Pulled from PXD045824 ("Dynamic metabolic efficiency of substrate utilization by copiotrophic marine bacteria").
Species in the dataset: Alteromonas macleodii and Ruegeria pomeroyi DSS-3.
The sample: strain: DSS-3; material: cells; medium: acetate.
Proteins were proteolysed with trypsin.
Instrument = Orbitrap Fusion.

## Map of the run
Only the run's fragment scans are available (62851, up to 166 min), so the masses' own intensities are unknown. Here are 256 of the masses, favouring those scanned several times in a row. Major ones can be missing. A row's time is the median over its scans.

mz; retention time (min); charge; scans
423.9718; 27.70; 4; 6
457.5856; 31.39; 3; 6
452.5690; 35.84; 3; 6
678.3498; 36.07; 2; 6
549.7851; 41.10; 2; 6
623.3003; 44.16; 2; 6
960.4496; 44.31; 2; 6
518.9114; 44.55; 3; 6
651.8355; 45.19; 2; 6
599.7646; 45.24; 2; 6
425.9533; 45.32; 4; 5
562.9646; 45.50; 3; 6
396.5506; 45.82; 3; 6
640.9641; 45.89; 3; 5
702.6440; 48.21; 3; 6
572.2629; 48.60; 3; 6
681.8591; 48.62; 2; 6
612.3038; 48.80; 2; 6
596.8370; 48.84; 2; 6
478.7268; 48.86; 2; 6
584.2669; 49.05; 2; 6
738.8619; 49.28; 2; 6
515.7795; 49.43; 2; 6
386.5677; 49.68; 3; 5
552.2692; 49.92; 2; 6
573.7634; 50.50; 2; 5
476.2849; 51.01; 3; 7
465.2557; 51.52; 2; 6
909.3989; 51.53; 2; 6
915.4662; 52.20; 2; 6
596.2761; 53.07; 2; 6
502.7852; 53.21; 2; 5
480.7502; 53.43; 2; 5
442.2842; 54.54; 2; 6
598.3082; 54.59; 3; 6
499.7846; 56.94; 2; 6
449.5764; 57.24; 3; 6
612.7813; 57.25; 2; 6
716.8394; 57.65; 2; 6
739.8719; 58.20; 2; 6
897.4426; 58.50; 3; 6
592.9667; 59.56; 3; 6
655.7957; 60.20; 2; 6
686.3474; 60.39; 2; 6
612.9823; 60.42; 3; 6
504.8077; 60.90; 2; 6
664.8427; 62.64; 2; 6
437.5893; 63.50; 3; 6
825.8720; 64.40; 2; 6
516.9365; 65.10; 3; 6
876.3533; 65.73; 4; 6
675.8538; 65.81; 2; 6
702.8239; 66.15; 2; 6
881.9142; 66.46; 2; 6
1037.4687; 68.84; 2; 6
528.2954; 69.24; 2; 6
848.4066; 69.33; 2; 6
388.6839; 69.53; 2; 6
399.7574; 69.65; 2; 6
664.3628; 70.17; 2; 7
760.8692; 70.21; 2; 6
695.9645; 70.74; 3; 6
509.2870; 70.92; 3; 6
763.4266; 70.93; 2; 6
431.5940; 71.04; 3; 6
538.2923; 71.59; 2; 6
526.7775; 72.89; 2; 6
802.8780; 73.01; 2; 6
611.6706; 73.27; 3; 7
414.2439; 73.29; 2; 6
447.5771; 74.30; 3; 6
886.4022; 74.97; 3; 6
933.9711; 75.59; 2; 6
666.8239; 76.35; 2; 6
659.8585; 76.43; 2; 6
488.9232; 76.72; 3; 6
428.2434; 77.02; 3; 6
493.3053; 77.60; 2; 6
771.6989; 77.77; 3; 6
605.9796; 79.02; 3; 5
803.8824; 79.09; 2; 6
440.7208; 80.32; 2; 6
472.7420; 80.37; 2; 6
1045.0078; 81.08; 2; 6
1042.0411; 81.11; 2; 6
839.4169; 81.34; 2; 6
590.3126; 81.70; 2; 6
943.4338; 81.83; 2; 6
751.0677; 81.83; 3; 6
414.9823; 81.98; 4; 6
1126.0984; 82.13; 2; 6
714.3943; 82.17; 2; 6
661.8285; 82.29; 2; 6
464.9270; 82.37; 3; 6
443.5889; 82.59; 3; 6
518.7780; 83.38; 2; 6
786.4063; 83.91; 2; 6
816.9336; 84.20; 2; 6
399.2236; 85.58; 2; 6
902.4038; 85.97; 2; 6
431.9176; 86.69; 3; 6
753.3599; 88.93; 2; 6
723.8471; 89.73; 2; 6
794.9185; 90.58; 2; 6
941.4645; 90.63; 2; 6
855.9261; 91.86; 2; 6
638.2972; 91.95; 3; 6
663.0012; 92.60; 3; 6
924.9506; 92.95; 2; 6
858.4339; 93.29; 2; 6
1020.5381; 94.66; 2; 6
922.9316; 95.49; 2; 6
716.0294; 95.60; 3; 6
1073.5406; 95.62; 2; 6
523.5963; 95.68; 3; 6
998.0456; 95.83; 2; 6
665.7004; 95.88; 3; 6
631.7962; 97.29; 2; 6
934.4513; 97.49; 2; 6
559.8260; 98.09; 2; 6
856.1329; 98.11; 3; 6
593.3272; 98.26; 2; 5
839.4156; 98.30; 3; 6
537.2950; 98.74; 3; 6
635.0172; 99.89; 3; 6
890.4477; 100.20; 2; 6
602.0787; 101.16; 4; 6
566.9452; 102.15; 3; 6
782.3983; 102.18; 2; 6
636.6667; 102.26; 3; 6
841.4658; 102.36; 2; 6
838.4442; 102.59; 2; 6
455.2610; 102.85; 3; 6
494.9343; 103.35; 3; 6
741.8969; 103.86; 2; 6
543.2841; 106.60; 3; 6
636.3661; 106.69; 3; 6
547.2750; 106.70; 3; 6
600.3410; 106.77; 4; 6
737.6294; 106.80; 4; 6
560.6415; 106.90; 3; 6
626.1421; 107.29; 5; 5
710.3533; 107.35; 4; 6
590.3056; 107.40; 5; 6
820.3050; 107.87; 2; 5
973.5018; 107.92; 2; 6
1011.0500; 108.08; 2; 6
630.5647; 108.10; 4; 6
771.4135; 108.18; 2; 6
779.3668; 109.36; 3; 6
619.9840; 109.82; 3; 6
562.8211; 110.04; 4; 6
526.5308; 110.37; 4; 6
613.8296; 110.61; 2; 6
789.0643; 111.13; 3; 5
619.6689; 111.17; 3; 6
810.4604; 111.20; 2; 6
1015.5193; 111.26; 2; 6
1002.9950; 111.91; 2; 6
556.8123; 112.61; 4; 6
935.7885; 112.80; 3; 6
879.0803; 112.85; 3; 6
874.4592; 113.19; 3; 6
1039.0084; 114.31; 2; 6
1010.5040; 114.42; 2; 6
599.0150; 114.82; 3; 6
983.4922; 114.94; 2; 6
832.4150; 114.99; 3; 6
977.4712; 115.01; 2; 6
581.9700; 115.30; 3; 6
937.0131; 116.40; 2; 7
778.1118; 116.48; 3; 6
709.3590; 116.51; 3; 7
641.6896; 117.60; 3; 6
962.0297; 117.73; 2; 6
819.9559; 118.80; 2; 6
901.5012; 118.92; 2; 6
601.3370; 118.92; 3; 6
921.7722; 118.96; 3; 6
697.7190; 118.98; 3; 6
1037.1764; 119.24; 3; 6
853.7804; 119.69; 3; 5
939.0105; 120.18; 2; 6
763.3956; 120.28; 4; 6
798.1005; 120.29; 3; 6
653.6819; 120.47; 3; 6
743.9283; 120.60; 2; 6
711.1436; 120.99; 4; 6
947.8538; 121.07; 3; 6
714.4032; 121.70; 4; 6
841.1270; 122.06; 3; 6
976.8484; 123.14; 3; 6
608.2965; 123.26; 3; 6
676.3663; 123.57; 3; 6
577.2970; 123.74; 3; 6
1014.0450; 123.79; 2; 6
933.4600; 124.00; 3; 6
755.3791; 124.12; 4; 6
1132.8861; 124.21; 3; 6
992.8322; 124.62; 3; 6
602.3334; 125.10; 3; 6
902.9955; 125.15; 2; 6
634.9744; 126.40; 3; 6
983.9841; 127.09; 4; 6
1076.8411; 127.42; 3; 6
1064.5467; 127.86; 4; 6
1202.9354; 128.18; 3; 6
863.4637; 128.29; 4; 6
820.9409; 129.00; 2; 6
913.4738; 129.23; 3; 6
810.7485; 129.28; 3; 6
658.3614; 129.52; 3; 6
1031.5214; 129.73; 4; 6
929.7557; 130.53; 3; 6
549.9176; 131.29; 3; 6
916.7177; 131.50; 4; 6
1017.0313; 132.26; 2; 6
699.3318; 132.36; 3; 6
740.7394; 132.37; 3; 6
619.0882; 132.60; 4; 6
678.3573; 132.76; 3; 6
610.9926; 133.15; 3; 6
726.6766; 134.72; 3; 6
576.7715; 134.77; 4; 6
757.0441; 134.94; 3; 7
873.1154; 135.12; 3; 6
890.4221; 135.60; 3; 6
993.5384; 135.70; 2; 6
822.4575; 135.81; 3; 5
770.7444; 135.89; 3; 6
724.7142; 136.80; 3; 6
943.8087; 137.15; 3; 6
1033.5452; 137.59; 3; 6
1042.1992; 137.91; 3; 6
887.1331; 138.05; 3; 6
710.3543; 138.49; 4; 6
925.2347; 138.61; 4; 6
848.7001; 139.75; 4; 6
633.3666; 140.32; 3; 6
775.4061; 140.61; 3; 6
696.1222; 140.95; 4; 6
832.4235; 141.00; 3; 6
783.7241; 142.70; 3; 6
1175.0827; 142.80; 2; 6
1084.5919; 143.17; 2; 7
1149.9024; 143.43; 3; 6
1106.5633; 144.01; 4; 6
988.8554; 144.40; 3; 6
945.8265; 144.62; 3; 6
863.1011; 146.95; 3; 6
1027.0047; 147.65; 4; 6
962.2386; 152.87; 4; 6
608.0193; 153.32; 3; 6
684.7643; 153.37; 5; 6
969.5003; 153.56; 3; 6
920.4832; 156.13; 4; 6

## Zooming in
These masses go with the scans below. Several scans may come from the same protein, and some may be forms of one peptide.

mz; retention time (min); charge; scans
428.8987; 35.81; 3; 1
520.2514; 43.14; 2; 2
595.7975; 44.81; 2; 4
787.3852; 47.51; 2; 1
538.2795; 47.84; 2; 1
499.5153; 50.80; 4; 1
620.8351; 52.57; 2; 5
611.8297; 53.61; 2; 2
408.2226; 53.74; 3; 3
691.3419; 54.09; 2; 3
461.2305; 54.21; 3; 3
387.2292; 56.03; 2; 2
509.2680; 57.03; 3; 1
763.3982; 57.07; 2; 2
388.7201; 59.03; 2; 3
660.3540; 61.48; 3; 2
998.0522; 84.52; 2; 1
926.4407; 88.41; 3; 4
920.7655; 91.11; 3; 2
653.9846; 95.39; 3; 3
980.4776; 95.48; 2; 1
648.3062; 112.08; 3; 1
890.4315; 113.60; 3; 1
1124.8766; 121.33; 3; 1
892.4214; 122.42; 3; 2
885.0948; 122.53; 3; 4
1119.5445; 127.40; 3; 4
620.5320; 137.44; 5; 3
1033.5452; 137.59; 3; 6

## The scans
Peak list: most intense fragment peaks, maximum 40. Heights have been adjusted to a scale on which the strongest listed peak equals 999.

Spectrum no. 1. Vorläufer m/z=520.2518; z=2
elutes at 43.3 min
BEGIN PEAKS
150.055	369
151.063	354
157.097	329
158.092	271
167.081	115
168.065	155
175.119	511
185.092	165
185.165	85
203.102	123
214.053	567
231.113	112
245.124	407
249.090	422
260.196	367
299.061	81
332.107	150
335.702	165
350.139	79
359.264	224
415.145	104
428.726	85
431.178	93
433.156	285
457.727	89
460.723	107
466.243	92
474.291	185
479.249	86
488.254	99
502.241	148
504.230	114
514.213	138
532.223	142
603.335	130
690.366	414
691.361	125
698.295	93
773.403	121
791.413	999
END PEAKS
Peak identities: b2-CH4SO 185.092, b2 249.090, y2 260.196, int(SED) 332.107, b3 350.139, y3 359.264, int(SEDV) 431.178, int(TSED) 433.156, y8-H2O^2 460.723, y4 474.291, p-CH4SO^2 488.254, y5 603.335, y6 690.366, y7-H2O 773.403, y7 791.413
Suggested sequence: TM[Oxidation]TSEDVLK
Estimated confidence: high

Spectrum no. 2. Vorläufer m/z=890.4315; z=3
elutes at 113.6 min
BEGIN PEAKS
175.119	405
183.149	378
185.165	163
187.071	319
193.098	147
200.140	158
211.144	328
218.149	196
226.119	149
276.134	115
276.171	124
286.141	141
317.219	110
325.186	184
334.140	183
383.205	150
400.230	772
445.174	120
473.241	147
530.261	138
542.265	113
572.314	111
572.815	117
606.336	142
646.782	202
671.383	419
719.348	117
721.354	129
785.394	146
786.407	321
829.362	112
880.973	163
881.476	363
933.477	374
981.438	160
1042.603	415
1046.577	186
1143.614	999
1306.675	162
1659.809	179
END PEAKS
Peak identities: y1 175.119, int(PI-CO) 183.149, a2 193.098, int(PI) 211.144, int(PQ) 226.119, int(PIN) 325.186, y3-NH3 383.205, y3 400.230, int(PLFD) 473.241, y10^2 572.314, y10^2 isotope 572.815, y6 671.383, y7 786.407, y8 933.477, y10 1143.614, y11 1306.675
Suggested sequence: GYGSVGNDM[Oxidation]PINAAYPLFDSAIPQR
Estimated confidence: fairly high

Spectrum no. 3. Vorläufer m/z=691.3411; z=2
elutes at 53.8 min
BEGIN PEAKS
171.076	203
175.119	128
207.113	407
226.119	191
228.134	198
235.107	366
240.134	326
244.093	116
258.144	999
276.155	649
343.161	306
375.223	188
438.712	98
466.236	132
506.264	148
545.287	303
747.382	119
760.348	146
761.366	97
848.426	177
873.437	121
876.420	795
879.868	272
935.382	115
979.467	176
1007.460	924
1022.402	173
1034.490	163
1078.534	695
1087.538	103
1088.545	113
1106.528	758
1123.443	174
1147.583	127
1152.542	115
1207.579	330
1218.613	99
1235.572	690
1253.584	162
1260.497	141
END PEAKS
Peak identities: a2 207.113, int(IN) 228.134, b2 235.107, y2-H2O 258.144, y2 276.155, y3 375.223, b7^2 438.712, y4 506.264, b6 747.382, a7 848.426, b7 876.420, a8 979.467, b8 1007.460, y8 1034.490, a9 1078.534, b9 1106.528, y9 1147.583, a10 1207.579, y10 1218.613, b10 1235.572
Suggested sequence: YAINREEMVEK
Estimated confidence: high

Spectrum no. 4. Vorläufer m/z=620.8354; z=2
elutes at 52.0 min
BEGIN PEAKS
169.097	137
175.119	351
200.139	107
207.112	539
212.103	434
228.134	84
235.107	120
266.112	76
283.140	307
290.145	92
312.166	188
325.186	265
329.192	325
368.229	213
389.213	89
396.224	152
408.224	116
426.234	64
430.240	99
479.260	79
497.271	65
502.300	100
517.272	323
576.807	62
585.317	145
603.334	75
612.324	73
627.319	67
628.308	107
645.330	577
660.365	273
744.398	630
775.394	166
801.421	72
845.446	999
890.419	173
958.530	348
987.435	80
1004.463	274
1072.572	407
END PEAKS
Peak identities: b2 169.097, y1 175.119, int(NL-CO) 200.139, int(PN) 212.103, int(NL) 228.134, b3-NH3 266.112, b3 283.140, y3-NH3 312.166, int(PNL) 325.186, y3 329.192, a4 368.229, b4 396.224, int(PNLT) 426.234, y4 430.240, b5-H2O 479.260, b5 497.271, y5 517.272, y11-NH3^2 576.807, y11^2 585.317, p-NH3^2 612.324, y6-H2O 627.319, y6-NH3 628.308, y6 645.330, y7 744.398, y8 845.446, y9 958.530, y10 1072.572
Suggested sequence: APNLTVQSTPGR
Estimated confidence: high

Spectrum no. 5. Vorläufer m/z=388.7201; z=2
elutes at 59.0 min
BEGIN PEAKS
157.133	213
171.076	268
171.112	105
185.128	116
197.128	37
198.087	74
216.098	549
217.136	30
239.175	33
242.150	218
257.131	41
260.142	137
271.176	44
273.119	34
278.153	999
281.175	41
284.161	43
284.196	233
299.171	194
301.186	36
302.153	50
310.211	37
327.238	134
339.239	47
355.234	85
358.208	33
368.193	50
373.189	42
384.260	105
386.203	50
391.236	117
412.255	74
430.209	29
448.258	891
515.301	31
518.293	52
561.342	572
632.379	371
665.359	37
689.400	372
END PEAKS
Peak identities: int(AL-CO) 157.133, int(LG) 171.112, int(AL) 185.128, b3-H2O 198.087, b3 216.098, int(GAL) 242.150, y2-H2O 260.142, y2 278.153, y5^2 281.175, int(LGI) 284.196, int(GALG) 299.171, int(GIM) 302.153, int(ALGI) 355.234, a5 358.208, b5-H2O 368.193, b5 386.203, y3 391.236, y4 448.258, y5 561.342, y6 632.379, y7 689.400
Suggested sequence: SGALGIMK
Estimated confidence: high

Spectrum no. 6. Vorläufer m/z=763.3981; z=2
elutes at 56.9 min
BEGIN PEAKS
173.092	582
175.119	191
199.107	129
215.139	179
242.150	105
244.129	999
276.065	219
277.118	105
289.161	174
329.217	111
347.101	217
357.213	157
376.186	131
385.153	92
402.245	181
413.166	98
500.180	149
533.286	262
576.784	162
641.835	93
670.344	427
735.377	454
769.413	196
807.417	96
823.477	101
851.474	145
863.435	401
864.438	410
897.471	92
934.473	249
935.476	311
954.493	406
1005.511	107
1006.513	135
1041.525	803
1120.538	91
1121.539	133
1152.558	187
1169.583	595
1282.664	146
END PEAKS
Peak identities: b2 173.092, y1 175.119, int(LQ) 242.150, b3 244.129, y2 289.161, a4 329.217, b4 357.213, y3 402.245, y4 533.286, y10-NH3^2 576.784, y11^2 641.835, y5 670.344, y6 769.413, y7 897.471, y8 954.493, y9 1041.525, y10-NH3 1152.558, y10 1169.583, y11 1282.664
Suggested sequence: TAALQSGQVHMINR
Estimated confidence: high
Further peaks fit a co-eluting peptide: EIC[Carbamidomethyl]DAAGAPTAGYAR, charge 2, m/z 761.85; its peaks: y7 735.377, y9 863.435, y10 934.473, y11 1005.511, y12 1120.538

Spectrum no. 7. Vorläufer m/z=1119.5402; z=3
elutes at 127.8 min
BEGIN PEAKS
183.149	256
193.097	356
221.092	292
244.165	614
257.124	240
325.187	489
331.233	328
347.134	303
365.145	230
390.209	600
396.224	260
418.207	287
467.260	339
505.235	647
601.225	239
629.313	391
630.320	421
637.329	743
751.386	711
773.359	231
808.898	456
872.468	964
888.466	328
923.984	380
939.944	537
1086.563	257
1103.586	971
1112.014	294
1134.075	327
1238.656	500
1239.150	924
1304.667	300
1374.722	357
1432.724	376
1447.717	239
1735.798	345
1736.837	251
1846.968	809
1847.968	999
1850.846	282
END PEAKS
Peak identities: a2 193.097, b2 221.092, int(NAA) 257.124, int(PIN) 325.187, y3 331.233, b4-H2O 347.134, b4 365.145, int(PINA) 396.224, int(PINAA) 467.260, int(PINAAY) 630.320, int(PQREFD) 773.359, y16^2 923.984, y9-NH3 1086.563, y9 1103.586, y22^2 1238.656, y22^2 isotope 1239.150, y12 1374.722, y16 1846.968, y16 isotope 1847.968, b18-NH3 1850.846
Suggested sequence: GYGSVGNDMPINAAYPLFDSAIPQREFDLAK
Estimated confidence: low

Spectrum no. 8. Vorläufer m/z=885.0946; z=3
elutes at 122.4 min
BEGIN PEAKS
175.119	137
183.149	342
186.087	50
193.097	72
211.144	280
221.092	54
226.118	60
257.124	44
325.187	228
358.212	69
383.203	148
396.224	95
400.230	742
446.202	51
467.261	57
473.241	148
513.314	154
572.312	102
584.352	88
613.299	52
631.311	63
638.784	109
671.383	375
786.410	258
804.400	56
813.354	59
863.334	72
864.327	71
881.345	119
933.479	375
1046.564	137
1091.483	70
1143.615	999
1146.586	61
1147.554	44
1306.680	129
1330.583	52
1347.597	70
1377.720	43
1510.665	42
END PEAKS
Compared with scan 2, the neutral mass is about 16.01 Da lighter. Shared peaks include that scan's y1, y3, y6, y7, y8, y10, y10^2 and y11.
Peak identities: y1 175.119, int(PI-CO) 183.149, int(NA) 186.087, a2 193.097, int(PI) 211.144, b2 221.092, int(PQ) 226.118, int(NAA) 257.124, int(PIN) 325.187, int(PLF) 358.212, y3-NH3 383.203, int(PINA) 396.224, y3 400.230, b5-H2O 446.202, int(PINAA) 467.261, int(PLFD) 473.241, y4 513.314, y10^2 572.312, y5 584.352, int(PLFDSA) 631.311, y6 671.383, y7 786.410, b9-H2O 863.334, b9-NH3 864.327, b9 881.345, y8 933.479, y9 1046.564, b11 1091.483, y10 1143.615, y11 1306.680, b14-NH3 1330.583, b14 1347.597, y12 1377.720, b15 1510.665
Suggested sequence: GYGSVGNDMPINAAYPLFDSAIPQR
Estimated confidence: high

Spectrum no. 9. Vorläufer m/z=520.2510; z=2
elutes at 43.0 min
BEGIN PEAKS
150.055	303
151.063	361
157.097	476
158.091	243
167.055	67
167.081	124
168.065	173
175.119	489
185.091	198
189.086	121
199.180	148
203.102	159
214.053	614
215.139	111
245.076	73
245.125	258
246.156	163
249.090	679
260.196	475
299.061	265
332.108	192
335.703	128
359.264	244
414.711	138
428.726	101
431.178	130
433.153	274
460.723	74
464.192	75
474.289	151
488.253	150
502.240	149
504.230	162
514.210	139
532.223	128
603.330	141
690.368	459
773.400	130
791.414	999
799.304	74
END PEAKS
Same precursor as scan 1 and at about the same time. Recurring here: that scan's b2, y2, y3, y4, y5, y6 and y7.
Peak identities: b2-CH4SO 185.091, b2 249.090, y2 260.196, int(SED) 332.108, y3 359.264, int(SEDV) 431.178, int(TSED) 433.153, y8-H2O^2 460.723, y4 474.289, p-CH4SO^2 488.253, y5 603.330, y6 690.368, y7-H2O 773.400, y7 791.414
Suggested sequence: TM[Oxidation]TSEDVLK
Estimated confidence: high

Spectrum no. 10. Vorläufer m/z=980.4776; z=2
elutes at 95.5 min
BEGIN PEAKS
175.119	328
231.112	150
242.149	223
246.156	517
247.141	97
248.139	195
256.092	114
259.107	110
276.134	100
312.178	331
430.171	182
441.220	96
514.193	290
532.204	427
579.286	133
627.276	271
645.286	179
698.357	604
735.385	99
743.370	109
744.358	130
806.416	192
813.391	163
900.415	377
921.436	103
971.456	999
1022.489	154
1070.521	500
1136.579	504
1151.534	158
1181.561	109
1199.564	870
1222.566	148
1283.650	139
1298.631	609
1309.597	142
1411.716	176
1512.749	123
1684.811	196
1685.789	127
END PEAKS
Peak identities: y1 175.119, a2 248.139, b2-NH3 259.107, b2 276.134, y2 312.178, b4-H2O 430.171, y3 441.220, b5-NH3 532.204, b6-NH3 645.286, y6 698.357, b7-H2O 743.370, b7-NH3 744.358, y7 813.391, y8 900.415, y9 971.456, y10 1070.521, y11-H2O 1181.561, y11 1199.564, y12 1298.631, y13 1411.716, y16 1684.811
Suggested sequence: QFGDTLVEVASDGSIEHR
Estimated confidence: high

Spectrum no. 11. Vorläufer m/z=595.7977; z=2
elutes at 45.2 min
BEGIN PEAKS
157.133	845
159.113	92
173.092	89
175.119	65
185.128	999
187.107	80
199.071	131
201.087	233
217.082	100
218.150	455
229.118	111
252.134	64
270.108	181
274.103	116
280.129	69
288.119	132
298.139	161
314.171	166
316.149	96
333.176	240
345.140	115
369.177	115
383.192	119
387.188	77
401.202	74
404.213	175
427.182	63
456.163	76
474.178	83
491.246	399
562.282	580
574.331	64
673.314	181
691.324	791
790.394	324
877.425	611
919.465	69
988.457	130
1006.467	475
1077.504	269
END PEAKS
Peak identities: a2 157.133, int(SV-CO) 159.113, int(AE-CO) 173.092, b2 185.128, int(SV) 187.107, int(ES-H2O) 199.071, int(AE) 201.087, int(ES) 217.082, y2 218.150, int(VE) 229.118, int(AES-H2O) 270.108, int(SAD) 274.103, int(AES) 288.119, b3 314.171, y3-NH3 316.149, y3 333.176, int(ASAD) 345.140, b4-H2O 383.192, y4-NH3 387.188, b4 401.202, y4 404.213, y5 491.246, y6 562.282, y7-H2O 673.314, y7 691.324, y8 790.394, y9 877.425, y10-H2O 988.457, y10 1006.467, y11 1077.504
Suggested sequence: LAESVEASADAK
Estimated confidence: high

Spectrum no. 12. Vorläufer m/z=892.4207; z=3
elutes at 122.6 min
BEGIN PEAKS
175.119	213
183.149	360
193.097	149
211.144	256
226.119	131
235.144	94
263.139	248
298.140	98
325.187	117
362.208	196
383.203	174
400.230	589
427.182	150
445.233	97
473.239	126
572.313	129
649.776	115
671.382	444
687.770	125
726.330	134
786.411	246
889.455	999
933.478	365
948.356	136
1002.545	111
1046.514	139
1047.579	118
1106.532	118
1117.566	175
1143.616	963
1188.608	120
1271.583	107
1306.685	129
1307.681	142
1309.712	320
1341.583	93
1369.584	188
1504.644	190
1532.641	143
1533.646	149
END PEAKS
Peak identities: y1 175.119, int(PI-CO) 183.149, a2 193.097, int(PI) 211.144, int(PQ) 226.119, int(PIN) 325.187, y3-NH3 383.203, y3 400.230, int(PLFD) 473.239, y10^2 572.313, y6 671.382, y7 786.411, y8 933.478, y20^2 1106.532, y10 1143.616, y11 1306.685, y11 isotope 1307.681, a14 1341.583, b14 1369.584, a15 1504.644, b15 1532.641, b15 isotope 1533.646
Suggested sequence: GYGSVGNDMPINAAYPLFDSAIPQR with a sodium ion in place of a proton (+21.982 Da) (unlocalised)
Estimated confidence: low

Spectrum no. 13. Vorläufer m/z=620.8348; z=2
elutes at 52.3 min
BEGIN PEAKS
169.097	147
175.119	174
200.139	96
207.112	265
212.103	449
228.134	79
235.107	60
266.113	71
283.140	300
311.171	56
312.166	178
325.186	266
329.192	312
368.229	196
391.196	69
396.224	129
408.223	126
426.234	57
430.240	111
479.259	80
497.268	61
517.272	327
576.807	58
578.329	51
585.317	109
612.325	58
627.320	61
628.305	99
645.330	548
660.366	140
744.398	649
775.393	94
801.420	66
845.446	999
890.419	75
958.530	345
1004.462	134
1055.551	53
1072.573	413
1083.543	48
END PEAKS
The same precursor as scan 4 and at about the same time. Shared peaks include scan 4's y4, y5, y6, y7, y8, y9, y10 and y11^2.
Peak identities: b2 169.097, y1 175.119, int(NL-CO) 200.139, int(PN) 212.103, int(NL) 228.134, b3-NH3 266.113, b3 283.140, y3-NH3 312.166, int(PNL) 325.186, y3 329.192, a4 368.229, b4 396.224, int(PNLT) 426.234, y4 430.240, b5-H2O 479.259, b5 497.268, y5 517.272, y11-NH3^2 576.807, b6-H2O 578.329, y11^2 585.317, p-NH3^2 612.325, y6-H2O 627.320, y6-NH3 628.305, y6 645.330, y7 744.398, y8 845.446, y9 958.530, y10-NH3 1055.551, y10 1072.573
Suggested sequence: APNLTVQSTPGR
Estimated confidence: high

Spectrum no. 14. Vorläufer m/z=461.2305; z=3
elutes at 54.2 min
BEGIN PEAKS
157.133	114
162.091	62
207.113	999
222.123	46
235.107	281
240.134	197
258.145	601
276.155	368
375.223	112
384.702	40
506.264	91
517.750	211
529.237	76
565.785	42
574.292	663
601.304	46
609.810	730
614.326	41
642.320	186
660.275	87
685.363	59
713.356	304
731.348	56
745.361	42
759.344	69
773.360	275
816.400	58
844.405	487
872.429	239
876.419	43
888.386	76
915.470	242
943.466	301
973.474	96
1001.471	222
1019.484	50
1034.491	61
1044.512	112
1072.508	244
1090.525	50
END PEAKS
The same neutral mass as scan 3, in a different charge state and at about the same time. Shared peaks include that scan's b2, b7, y2, y3, y4 and y8.
Peak identities: a2 207.113, b2 235.107, y2-H2O 258.145, y2 276.155, y3 375.223, y4 506.264, y8^2 517.750, int(NREE) 529.237, y9^2 574.292, b5-NH3 601.304, y10^2 609.810, b7 876.419, y8 1034.491
Suggested sequence: YAINREEMVEK
Estimated confidence: high

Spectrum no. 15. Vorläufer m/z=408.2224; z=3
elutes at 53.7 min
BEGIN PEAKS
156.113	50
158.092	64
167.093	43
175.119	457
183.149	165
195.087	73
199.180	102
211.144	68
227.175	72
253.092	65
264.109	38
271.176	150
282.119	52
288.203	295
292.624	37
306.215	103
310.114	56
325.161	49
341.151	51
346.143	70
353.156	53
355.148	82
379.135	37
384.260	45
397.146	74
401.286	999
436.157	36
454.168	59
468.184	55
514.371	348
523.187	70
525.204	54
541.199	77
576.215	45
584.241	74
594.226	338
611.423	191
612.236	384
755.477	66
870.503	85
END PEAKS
Peak identities: y1-NH3 158.092, int(GH-CO) 167.093, y1 175.119, int(PI-CO) 183.149, int(GH) 195.087, int(II-CO) 199.180, int(PI) 211.144, int(II) 227.175, int(HD) 253.092, int(SGH-H2O) 264.109, y2-NH3 271.176, int(SGH) 282.119, y2 288.203, y5^2 306.215, int(GHD) 310.114, a4 325.161, b8-H2O^2 346.143, b4 353.156, b8^2 355.148, y3-NH3 384.260, int(SGHD) 397.146, y3 401.286, b5 468.184, y4 514.371, b6 525.204, a7 584.241, b7-H2O 594.226, y5 611.423, b7 612.236, y7 755.477, y8 870.503
Suggested sequence: ASGHDGSPIILR
Estimated confidence: high

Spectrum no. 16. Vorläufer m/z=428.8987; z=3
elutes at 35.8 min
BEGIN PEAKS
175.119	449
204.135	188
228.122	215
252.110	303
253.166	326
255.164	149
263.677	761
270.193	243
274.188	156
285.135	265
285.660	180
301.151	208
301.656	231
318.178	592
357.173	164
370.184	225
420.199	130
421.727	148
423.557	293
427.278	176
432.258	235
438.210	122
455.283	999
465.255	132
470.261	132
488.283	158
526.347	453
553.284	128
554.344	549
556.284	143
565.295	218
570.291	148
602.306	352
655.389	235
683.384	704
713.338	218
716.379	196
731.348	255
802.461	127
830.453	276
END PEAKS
Peak identities: y2 204.135, y4^2 228.122, int(HN) 252.110, b2-NH3 253.166, b2 270.193, int(FH) 285.135, y3-NH3 301.151, y5^2 301.656, y3 318.178, y6-H2O^2 357.173, y4-NH3 438.210, a5 526.347, b5 554.344, y5 602.306, a6 655.389, b6 683.384, y6-H2O 713.338, y6 731.348, a7 802.461, b7 830.453
Suggested sequence: LRQGVEFHNGK
Estimated confidence: medium
Could also be: IRQGVEFHNGK, very low
I/L variants: identical fragment masses.

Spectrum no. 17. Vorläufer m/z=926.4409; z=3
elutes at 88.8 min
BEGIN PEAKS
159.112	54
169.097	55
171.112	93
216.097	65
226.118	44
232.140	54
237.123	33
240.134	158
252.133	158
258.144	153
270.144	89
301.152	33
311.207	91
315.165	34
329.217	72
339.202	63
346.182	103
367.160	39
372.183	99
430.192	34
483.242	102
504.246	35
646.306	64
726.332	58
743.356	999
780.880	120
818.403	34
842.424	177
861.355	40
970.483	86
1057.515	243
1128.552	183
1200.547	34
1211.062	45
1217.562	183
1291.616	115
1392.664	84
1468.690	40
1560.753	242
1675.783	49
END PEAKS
Peak identities: int(PA) 169.097, b2 171.112, int(TN) 216.097, y2 232.140, b3-H2O 240.134, int(PAT-H2O) 252.133, b3 258.144, int(PAT) 270.144, int(GSVG) 301.152, int(NSL) 315.165, b4-H2O 339.202, y3 346.182, y6^2 372.183, int(NSLD) 430.192, y4 483.242, int(PATYA) 504.246, y5 646.306, y6-NH3 726.332, y6 743.356, y14^2 780.880, y7 842.424, y8 970.483, y9 1057.515, y10 1128.552, y23^2 1211.062, b13 1217.562, y11 1291.616, y12 1392.664, b16-H2O 1468.690, y14 1560.753, y15 1675.783
Suggested sequence: IGSVGGESTNSLDPATYASQVPYHNGR
Estimated confidence: high

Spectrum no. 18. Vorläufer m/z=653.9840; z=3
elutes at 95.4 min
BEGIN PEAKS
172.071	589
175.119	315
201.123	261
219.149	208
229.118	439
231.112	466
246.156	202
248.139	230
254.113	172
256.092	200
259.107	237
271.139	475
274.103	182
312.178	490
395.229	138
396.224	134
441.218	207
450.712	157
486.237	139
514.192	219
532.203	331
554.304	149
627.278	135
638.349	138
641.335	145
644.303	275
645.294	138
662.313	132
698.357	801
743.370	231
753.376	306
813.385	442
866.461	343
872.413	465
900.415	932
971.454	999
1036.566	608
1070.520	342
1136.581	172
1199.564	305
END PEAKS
The same neutral mass as scan 10, at another charge and at about the same time. Shared peaks include scan 10's y2, y3, y6, y7, y8, y9, y10 and y11.
Peak identities: y1 175.119, int(SI) 201.123, int(VE) 229.118, a2 248.139, int(GDT-H2O) 256.092, b2-NH3 259.107, int(GDT) 274.103, y2 312.178, y3 441.218, y8^2 450.712, b5-NH3 532.203, y4 554.304, y5 641.335, b6-H2O 644.303, b6 662.313, y6 698.357, b7-H2O 743.370, y7 813.385, b8-H2O 872.413, y8 900.415, y9 971.454, y10 1070.520, y11 1199.564
Suggested sequence: QFGDTLVEVASDGSIEHR
Estimated confidence: high

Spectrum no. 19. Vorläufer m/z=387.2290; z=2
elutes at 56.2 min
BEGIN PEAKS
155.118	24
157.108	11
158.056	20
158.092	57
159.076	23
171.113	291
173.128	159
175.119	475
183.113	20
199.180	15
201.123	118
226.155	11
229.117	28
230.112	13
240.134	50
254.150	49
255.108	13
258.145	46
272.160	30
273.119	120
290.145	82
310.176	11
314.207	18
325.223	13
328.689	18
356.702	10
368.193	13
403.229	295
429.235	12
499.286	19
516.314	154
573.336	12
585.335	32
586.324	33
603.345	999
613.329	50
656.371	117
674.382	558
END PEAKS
Peak identities: y1-H2O 157.108, y1-NH3 158.092, int(AS) 159.076, b2 171.113, int(SL-CO) 173.128, y1 175.119, int(SL-H2O) 183.113, int(SL) 201.123, int(LD) 229.117, b3-H2O 240.134, int(ASL-H2O) 254.150, b3 258.145, int(ASL) 272.160, y2-NH3 273.119, y2 290.145, int(SLL) 314.207, y6-H2O^2 328.689, y3 403.229, int(SLLD) 429.235, y4-NH3 499.286, y4 516.314, y5-H2O 585.335, y5-NH3 586.324, y5 603.345, y6-H2O 656.371, y6 674.382
Suggested sequence: VASLLDR
Estimated confidence: high

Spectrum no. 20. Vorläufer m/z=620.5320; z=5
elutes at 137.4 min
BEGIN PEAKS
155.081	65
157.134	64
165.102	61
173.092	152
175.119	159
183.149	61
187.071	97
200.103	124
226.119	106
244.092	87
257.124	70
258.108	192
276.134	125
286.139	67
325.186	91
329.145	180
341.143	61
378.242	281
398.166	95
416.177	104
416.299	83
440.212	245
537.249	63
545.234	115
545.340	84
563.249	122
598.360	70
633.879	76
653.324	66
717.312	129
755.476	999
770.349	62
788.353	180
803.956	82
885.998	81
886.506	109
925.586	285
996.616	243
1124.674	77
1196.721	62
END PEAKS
Peak identities: b2-H2O 155.081, b2 173.092, y1 175.119, int(AD) 187.071, int(AQ) 200.103, int(PGA) 226.119, int(ADG) 244.092, int(QQ) 257.124, int(DAA) 258.108, int(FQ) 276.134, int(AVD) 286.139, int(PGAV) 325.186, int(DAAA) 329.145, y6^2 378.242, b5-H2O 398.166, b5 416.177, y3 416.299, int(PGAVD) 440.212, b6-H2O 545.234, y4 545.340, b6 563.249, y11^2 598.360, y12^2 633.879, b8 717.312, y6 755.476, b9-H2O 770.349, b9 788.353, y15-NH3^2 803.956, y16^2 885.998, y16^2 isotope 886.506, y8 925.586, y9 996.616, y10 1124.674
Suggested sequence: TADGAFPGAVDAAALFQQTAAQAGIPLEIKR
Estimated confidence: high

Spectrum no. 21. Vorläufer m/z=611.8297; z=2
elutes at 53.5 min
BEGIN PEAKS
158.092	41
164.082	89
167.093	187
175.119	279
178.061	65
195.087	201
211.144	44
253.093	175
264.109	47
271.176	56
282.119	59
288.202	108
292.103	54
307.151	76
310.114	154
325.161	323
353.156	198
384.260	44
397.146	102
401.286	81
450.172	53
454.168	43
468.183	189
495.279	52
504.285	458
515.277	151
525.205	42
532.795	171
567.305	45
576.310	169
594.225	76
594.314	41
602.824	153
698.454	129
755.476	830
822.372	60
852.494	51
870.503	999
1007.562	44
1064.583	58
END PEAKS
Same neutral mass as scan 15, in a different charge state and at about the same time. The peaks in common include scan 15's b4, b5, b6, y1, y2, y3, y7 and y8.
Peak identities: y1-NH3 158.092, int(GH-CO) 167.093, y1 175.119, int(GH) 195.087, int(PI) 211.144, int(HD) 253.093, int(SGH-H2O) 264.109, y2-NH3 271.176, int(SGH) 282.119, y2 288.202, int(GHD) 310.114, a4 325.161, b4 353.156, y3-NH3 384.260, int(SGHD) 397.146, y3 401.286, b5-H2O 450.172, b5 468.183, y9-H2O^2 495.279, y9^2 504.285, b6 525.205, y10^2 532.795, y11-H2O^2 567.305, y11^2 576.310, b7-H2O 594.225, p-H2O^2 602.824, y6 698.454, y7 755.476, b9 822.372, y8-H2O 852.494, y8 870.503, y9 1007.562, y10 1064.583
Suggested sequence: ASGHDGSPIILR
Estimated confidence: high

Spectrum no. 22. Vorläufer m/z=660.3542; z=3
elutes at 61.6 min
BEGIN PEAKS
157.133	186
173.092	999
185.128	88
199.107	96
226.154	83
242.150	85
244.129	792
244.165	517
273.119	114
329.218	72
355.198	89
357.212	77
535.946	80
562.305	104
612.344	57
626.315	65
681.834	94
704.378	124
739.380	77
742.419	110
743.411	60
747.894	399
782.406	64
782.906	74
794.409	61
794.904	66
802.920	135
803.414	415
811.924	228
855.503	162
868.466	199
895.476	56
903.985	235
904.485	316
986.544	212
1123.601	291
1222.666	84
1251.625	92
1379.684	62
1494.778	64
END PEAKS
Relative to scan 6, the neutral mass is about 453.26 Da heavier. The peaks in common include scan 6's b2, b3 and b4. Shifted by that mass: scan 6's y2 to 742.419 (y6 here), y3 to 855.503 (y7 here), y4 to 986.544 (y8 here), y5 to 1123.601 (y9 here), y6 to 1222.666 (y10 here).
Peak identities: int(AL-CO) 157.133, b2 173.092, int(AL) 185.128, y2-H2O 226.154, int(LQ) 242.150, b3 244.129, y2 244.165, int(QSG) 273.119, a4 329.218, y3-H2O 355.198, b4 357.212, y9^2 562.305, y12^2 704.378, y6 742.419, y13^2 747.894, y14-H2O^2 802.920, y14-NH3^2 803.414, y14^2 811.924, y7 855.503, y16-NH3^2 895.476, y16^2 903.985, y16^2 isotope 904.485, y8 986.544, y9 1123.601, y10 1222.666, y13 1494.778
Suggested sequence: TAALQSGQVHMINRVEPK
Estimated confidence: high

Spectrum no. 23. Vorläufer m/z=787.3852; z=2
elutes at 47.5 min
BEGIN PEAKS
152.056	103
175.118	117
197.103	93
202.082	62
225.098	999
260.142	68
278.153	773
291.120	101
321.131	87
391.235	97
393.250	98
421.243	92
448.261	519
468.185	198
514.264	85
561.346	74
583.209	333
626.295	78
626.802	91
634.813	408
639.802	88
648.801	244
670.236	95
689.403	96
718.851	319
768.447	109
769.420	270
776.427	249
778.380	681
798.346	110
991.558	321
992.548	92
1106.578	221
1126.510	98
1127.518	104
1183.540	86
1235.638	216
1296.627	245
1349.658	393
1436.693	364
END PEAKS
Against scan 5, the neutral mass is about 797.33 Da heavier. Recurring here: that scan's y2, y3, y4, y5 and y7. Shifted by that mass: scan 5's b5 to 1183.540 (b12 here).
Peak identities: a2 197.103, int(SN) 202.082, b2 225.098, y2-H2O 260.142, y2 278.153, b3-H2O 321.131, y3 391.235, y4 448.261, b4 468.185, y5 561.346, b5 583.209, b13-H2O^2 639.802, b13^2 648.801, b6 670.236, y7 689.403, y14^2 718.851, y8 776.427, p-H2O^2 778.380, b7 798.346, y10 991.558, y11 1106.578, b11 1126.510, b11 isotope 1127.518, b12 1183.540, y12 1235.638, b13 1296.627, y13 1349.658, y14 1436.693
Suggested sequence: HSNEDSKSGALGIMK
Estimated confidence: high

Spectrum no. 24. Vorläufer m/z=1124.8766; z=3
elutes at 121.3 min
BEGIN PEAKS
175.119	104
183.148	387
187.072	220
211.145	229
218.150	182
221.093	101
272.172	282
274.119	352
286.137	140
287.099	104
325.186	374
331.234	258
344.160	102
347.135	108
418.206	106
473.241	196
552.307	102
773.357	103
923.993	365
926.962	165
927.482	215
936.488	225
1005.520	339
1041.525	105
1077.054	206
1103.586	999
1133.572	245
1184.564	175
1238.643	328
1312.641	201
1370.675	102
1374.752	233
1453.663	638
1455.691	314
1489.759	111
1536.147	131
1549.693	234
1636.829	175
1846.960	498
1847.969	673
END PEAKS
Compared with scan 2, the neutral mass is about 703.34 Da heavier. Shifted by that mass, divided by the ion's charge: scan 2's y3 to 1103.586 (y9 here), y7 to 1489.759 (y13 here), y8 to 1636.829 (y14 here), y10 to 1846.960 (y16 here), y10^2 to 923.993 (y16^2 here).
Peak identities: int(PI-CO) 183.148, int(PI) 211.145, y2 218.150, b2 221.093, int(GND) 287.099, int(PIN) 325.186, y3 331.234, b4-H2O 347.135, int(PLFD) 473.241, int(PQREFD) 773.357, y16^2 923.993, y17^2 1005.520, y9 1103.586, y20^2 1133.572, y22^2 1238.643, y12 1374.752, b27-NH3^2 1455.691, y13 1489.759, y14 1636.829, y16 1846.960, y16 isotope 1847.969
Suggested sequence: GYGSVGNDM[Oxidation]PINAAYPLFDSAIPQREFDLAK
Estimated confidence: fairly high

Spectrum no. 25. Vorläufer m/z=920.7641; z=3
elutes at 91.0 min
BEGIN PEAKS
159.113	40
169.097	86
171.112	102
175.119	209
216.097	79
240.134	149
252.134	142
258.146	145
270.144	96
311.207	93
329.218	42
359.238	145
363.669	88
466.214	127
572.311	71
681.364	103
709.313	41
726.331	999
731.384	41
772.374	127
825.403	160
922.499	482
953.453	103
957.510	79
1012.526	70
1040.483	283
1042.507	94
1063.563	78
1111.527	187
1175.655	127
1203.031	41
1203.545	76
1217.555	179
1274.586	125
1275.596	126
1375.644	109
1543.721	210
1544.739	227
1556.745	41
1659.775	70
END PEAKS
Peak identities: int(PA) 169.097, b2 171.112, y1 175.119, int(TN) 216.097, b3-H2O 240.134, int(PAT-H2O) 252.134, b3 258.146, int(PAT) 270.144, y6^2 363.669, y4 466.214, y6-NH3 709.313, y6 726.331, y14^2 772.374, y7 825.403, y8 953.453, y9 1040.483, y10 1111.527, b13 1217.555, y11 1274.586, y11 isotope 1275.596, y12 1375.644, y14 1543.721
Suggested sequence: IGSVGGESTNSLDPATYASQVPYHN[Ammonia-loss]GR
Estimated confidence: low

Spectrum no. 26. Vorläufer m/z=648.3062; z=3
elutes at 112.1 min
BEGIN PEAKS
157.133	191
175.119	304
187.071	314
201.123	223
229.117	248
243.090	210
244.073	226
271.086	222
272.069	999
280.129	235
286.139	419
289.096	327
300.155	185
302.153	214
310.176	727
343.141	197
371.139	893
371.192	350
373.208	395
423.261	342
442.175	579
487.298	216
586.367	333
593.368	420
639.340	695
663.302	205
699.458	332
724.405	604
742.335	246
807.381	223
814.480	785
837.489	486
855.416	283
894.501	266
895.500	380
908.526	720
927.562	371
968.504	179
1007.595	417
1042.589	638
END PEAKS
Peak identities: y1 175.119
Suggested sequence: [Gln->pyro-Glu]-QFGDTLVEVASDGSIEHR
Estimated confidence: low
Could also be: EAPEDPYAGLAEPDQLAR picked at isotope +1, very low
Different peptides fit this precursor.
Further peaks fit a co-eluting peptide: QC[Carbamidomethyl]VALMGLLYK, charge 2, m/z 648.35; its peaks: b2 289.096, y2 310.176, y3 423.261, y5 593.368, y6 724.405, y7 837.489, y8 908.526, y9 1007.595

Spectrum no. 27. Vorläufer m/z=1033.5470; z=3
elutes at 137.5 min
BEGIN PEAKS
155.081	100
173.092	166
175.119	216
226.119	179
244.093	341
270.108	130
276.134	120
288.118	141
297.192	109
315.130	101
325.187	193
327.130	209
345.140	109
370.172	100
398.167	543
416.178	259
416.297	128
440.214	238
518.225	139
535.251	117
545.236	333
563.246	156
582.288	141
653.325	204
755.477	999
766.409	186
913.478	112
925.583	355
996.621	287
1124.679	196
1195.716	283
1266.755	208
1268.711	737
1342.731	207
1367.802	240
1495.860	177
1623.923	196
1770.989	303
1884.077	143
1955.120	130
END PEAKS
Same neutral mass as scan 20, in a different charge state and at about the same time. The peaks in common include that scan's b5, b6, y1, y3, y6, y8, y9 and y10.
Peak identities: b2-H2O 155.081, b2 173.092, y1 175.119, int(PGA) 226.119, int(ADG) 244.093, b3-H2O 270.108, int(FQ) 276.134, b3 288.118, int(ADGA) 315.130, int(PGAV) 325.187, b4-H2O 327.130, b4 345.140, b5-H2O 398.167, b5 416.178, y3 416.297, int(PGAVD) 440.214, a6 535.251, b6-H2O 545.236, b6 563.246, y6 755.477, y8 925.583, y9 996.621, y10 1124.679, y11 1195.716, y12 1266.755, y13 1367.802, y14 1495.860, y15 1623.923, y16 1770.989, y17 1884.077, y18 1955.120
Suggested sequence: TADGAFPGAVDAAALFQQTAAQAGIPLEIKR
Estimated confidence: high

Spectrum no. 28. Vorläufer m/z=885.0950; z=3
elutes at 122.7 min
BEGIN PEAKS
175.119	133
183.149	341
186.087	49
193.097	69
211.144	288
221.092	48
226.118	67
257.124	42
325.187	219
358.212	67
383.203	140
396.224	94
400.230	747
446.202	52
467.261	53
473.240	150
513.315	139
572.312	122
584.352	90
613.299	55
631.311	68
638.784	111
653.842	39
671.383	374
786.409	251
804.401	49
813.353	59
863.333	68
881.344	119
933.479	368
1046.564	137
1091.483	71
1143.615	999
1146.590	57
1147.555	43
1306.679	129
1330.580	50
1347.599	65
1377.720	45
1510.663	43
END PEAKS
Same precursor as scan 8 and at about the same time. Shared peaks include scan 8's y6, y7, y8, y9, y10, y10^2, y11 and y12.
Peak identities: y1 175.119, int(PI-CO) 183.149, int(NA) 186.087, a2 193.097, int(PI) 211.144, b2 221.092, int(PQ) 226.118, int(NAA) 257.124, int(PIN) 325.187, int(PLF) 358.212, y3-NH3 383.203, int(PINA) 396.224, y3 400.230, b5-H2O 446.202, int(PINAA) 467.261, int(PLFD) 473.240, y4 513.315, y10^2 572.312, y5 584.352, int(PLFDSA) 631.311, y11^2 653.842, y6 671.383, y7 786.409, b9-H2O 863.333, b9 881.344, y8 933.479, y9 1046.564, b11 1091.483, y10 1143.615, y11 1306.679, b14-NH3 1330.580, b14 1347.599, y12 1377.720, b15 1510.663
Suggested sequence: GYGSVGNDMPINAAYPLFDSAIPQR
Estimated confidence: high

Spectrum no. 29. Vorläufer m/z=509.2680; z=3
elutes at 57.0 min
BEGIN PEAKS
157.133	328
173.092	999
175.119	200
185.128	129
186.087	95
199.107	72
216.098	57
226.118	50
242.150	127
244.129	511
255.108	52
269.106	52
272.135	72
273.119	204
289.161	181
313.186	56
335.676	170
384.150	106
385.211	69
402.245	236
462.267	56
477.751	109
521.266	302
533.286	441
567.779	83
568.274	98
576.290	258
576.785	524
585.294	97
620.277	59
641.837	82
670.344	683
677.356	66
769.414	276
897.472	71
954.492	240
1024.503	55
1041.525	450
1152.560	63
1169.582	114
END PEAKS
Same neutral mass as scan 6, in a different charge state and at about the same time. Shared peaks include scan 6's y4, y5, y6, y7, y8, y9, y10 and y11^2.
Peak identities: int(AL-CO) 157.133, b2 173.092, y1 175.119, int(AL) 185.128, int(GQ) 186.087, int(QS) 216.098, b3-H2O 226.118, int(LQ) 242.150, b3 244.129, int(QSG-H2O) 255.108, int(HM) 269.106, y2-NH3 272.135, int(QSG) 273.119, y2 289.161, int(ALQ) 313.186, y5^2 335.676, y6^2 385.211, y3 402.245, y8^2 477.751, y9^2 521.266, y4 533.286, y10-H2O^2 576.290, y10-NH3^2 576.785, y10^2 585.294, y11^2 641.837, y5 670.344, y12^2 677.356, y6 769.414, y7 897.472, y8 954.492, y9-NH3 1024.503, y9 1041.525, y10-NH3 1152.560, y10 1169.582
Suggested sequence: TAALQSGQVHMINR
Estimated confidence: high

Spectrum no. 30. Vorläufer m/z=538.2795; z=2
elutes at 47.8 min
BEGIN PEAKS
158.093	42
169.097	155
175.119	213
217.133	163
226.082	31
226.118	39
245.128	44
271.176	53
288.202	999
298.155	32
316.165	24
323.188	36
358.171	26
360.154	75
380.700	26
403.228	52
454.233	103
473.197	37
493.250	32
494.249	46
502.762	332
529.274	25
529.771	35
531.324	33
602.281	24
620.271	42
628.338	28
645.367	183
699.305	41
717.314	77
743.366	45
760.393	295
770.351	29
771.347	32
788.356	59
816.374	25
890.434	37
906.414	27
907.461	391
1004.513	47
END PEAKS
Peak identities: y1-NH3 158.093, b2 169.097, y1 175.119, int(PF-CO) 217.133, int(PF) 245.128, y2-NH3 271.176, y2 288.202, b3-H2O 298.155, b3 316.165, y5^2 323.188, int(DNK) 358.171, int(PFD) 360.154, y6^2 380.700, y3 403.228, y7^2 454.233, int(DNKD) 473.197, y8-NH3^2 494.249, y8^2 502.762, p-H2O^2 529.274, p-NH3^2 529.771, y4 531.324, y5-NH3 628.338, y5 645.367, int(PFDNKD) 717.314, y6-NH3 743.366, y6 760.393, b7-H2O 770.351, b7 788.356, y7-NH3 890.434, y7 907.461, y8 1004.513
Suggested sequence: APFDNKDLR
Estimated confidence: high

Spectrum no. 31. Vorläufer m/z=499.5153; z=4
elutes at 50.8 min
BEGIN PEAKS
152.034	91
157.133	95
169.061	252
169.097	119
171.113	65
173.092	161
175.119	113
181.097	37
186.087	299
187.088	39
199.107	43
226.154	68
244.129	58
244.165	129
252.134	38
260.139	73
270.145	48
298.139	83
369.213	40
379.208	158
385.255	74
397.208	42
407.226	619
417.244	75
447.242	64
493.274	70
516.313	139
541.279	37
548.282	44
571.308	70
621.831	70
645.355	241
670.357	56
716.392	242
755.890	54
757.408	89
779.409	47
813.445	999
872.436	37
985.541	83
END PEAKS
Relative to scan 22, this peptide measures about 15.99 Da heavier. The peaks in common include scan 22's b2, b3 and y2. Moved by the same mass, divided by the ion's charge: scan 22's y13^2 to 755.890.
Peak identities: b2 173.092, y2-H2O 226.154, b3 244.129, y2 244.165, y13^2 755.890
Suggested sequence: TAALQSGQVHM[Oxidation]INRVEPK
Estimated confidence: low

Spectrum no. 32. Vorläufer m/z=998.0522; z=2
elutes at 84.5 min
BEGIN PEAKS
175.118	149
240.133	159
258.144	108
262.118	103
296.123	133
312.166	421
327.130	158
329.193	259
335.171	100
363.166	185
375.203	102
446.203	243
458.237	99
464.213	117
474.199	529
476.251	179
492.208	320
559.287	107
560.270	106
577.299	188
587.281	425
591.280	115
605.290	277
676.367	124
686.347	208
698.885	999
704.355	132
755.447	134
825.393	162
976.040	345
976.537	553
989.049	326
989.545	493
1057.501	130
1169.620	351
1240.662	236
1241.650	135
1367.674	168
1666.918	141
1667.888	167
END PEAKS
Peak identities: y1 175.118, b3-H2O 240.133, b3 258.144, y3-NH3 312.166, y3 329.193, y13^2 698.885, p-H2O^2 989.049, p-NH3^2 989.545, y11 1169.620, y12 1240.662, b16 1666.918
Suggested sequence: VASLLDRAPNLTVQSTPGR
Estimated confidence: fairly high

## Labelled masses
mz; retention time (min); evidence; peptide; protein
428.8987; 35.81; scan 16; LRQGVEFHNGK (I or L uncertain); Peptide/nickel/opine uptake family ABC transporter, periplasmic substrate-binding protein (Q5LP55)
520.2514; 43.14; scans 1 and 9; TM[Oxidation]TSEDVLK; Peptide/nickel/opine uptake family ABC transporter, periplasmic substrate-binding protein (Q5LP55)
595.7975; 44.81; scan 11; LAESVEASADAK; Peptide/nickel/opine uptake family ABC transporter, periplasmic substrate-binding protein (Q5LP55)
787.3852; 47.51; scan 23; HSNEDSKSGALGIMK; Peptide/nickel/opine uptake family ABC transporter, periplasmic substrate-binding protein (Q5LP55)
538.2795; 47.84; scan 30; APFDNKDLR; Peptide/nickel/opine uptake family ABC transporter, periplasmic substrate-binding protein (Q5LP55)
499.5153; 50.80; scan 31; TAALQSGQVHM[Oxidation]INRVEPK (uncertain); Peptide/nickel/opine uptake family ABC transporter, periplasmic substrate-binding protein (Q5LP55), if the peptide is right
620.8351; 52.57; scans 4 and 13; APNLTVQSTPGR; Peptide/nickel/opine uptake family ABC transporter, periplasmic substrate-binding protein (Q5LP55)
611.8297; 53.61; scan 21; ASGHDGSPIILR; Peptide/nickel/opine uptake family ABC transporter, periplasmic substrate-binding protein (Q5LP55)
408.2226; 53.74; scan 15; ASGHDGSPIILR; Peptide/nickel/opine uptake family ABC transporter, periplasmic substrate-binding protein (Q5LP55)
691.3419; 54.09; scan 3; YAINREEMVEK; Peptide/nickel/opine uptake family ABC transporter, periplasmic substrate-binding protein (Q5LP55)
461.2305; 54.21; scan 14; YAINREEMVEK; Peptide/nickel/opine uptake family ABC transporter, periplasmic substrate-binding protein (Q5LP55)
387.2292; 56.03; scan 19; VASLLDR; Peptide/nickel/opine uptake family ABC transporter, periplasmic substrate-binding protein (Q5LP55)
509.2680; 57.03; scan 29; TAALQSGQVHMINR; Peptide/nickel/opine uptake family ABC transporter, periplasmic substrate-binding protein (Q5LP55)
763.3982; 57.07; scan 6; TAALQSGQVHMINR; Peptide/nickel/opine uptake family ABC transporter, periplasmic substrate-binding protein (Q5LP55)
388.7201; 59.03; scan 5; SGALGIMK; Peptide/nickel/opine uptake family ABC transporter, periplasmic substrate-binding protein (Q5LP55)
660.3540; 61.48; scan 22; TAALQSGQVHMINRVEPK; Peptide/nickel/opine uptake family ABC transporter, periplasmic substrate-binding protein (Q5LP55)
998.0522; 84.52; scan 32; VASLLDRAPNLTVQSTPGR; Peptide/nickel/opine uptake family ABC transporter, periplasmic substrate-binding protein (Q5LP55)
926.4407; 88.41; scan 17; IGSVGGESTNSLDPATYASQVPYHNGR; Peptide/nickel/opine uptake family ABC transporter, periplasmic substrate-binding protein (Q5LP55)
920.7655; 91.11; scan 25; IGSVGGESTNSLDPATYASQVPYHN[Ammonia-loss]GR (only a guess); Peptide/nickel/opine uptake family ABC transporter, periplasmic substrate-binding protein (Q5LP55), if the peptide is right
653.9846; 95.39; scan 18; QFGDTLVEVASDGSIEHR; Peptide/nickel/opine uptake family ABC transporter, periplasmic substrate-binding protein (Q5LP55)
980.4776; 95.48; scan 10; QFGDTLVEVASDGSIEHR; Peptide/nickel/opine uptake family ABC transporter, periplasmic substrate-binding protein (Q5LP55)
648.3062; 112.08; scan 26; [Gln->pyro-Glu]-QFGDTLVEVASDGSIEHR (uncertain); Peptide/nickel/opine uptake family ABC transporter, periplasmic substrate-binding protein (Q5LP55), if the peptide is right
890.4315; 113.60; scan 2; GYGSVGNDM[Oxidation]PINAAYPLFDSAIPQR; Peptide/nickel/opine uptake family ABC transporter, periplasmic substrate-binding protein (Q5LP55)
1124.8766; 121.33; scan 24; GYGSVGNDM[Oxidation]PINAAYPLFDSAIPQREFDLAK; Peptide/nickel/opine uptake family ABC transporter, periplasmic substrate-binding protein (Q5LP55)
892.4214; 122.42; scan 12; GYGSVGNDMPINAAYPLFDSAIPQR and a sodium ion in place of a proton (+21.982 Da), position not fixed by the fragments (only a guess); Peptide/nickel/opine uptake family ABC transporter, periplasmic substrate-binding protein (Q5LP55), if the peptide is right
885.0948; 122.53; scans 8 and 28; GYGSVGNDMPINAAYPLFDSAIPQR; Peptide/nickel/opine uptake family ABC transporter, periplasmic substrate-binding protein (Q5LP55)
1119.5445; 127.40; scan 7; GYGSVGNDMPINAAYPLFDSAIPQREFDLAK (uncertain); Peptide/nickel/opine uptake family ABC transporter, periplasmic substrate-binding protein (Q5LP55), if the peptide is right
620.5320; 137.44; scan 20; TADGAFPGAVDAAALFQQTAAQAGIPLEIKR; Peptide/nickel/opine uptake family ABC transporter, periplasmic substrate-binding protein (Q5LP55)
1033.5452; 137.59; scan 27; TADGAFPGAVDAAALFQQTAAQAGIPLEIKR; Peptide/nickel/opine uptake family ABC transporter, periplasmic substrate-binding protein (Q5LP55)

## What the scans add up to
- Scans 1, 2, 3, 4, 5, 6, 8, 9, 10, 11, 13, 14, 15, 16, 17, 18, 19, 20, 21, 22, 23, 24, 27, 28, 29, 30 and 32: 18 peptides of Peptide/nickel/opine uptake family ABC transporter, periplasmic substrate-binding protein (SPO2995, Q5LP55). These scans cover residues 88-144, 150-169, 174-188, 281-317, 329-337, 342-352, 356-386 and 393-435 of its 558 residues. Scans 7, 12, 25, 26 and 31 may belong here too.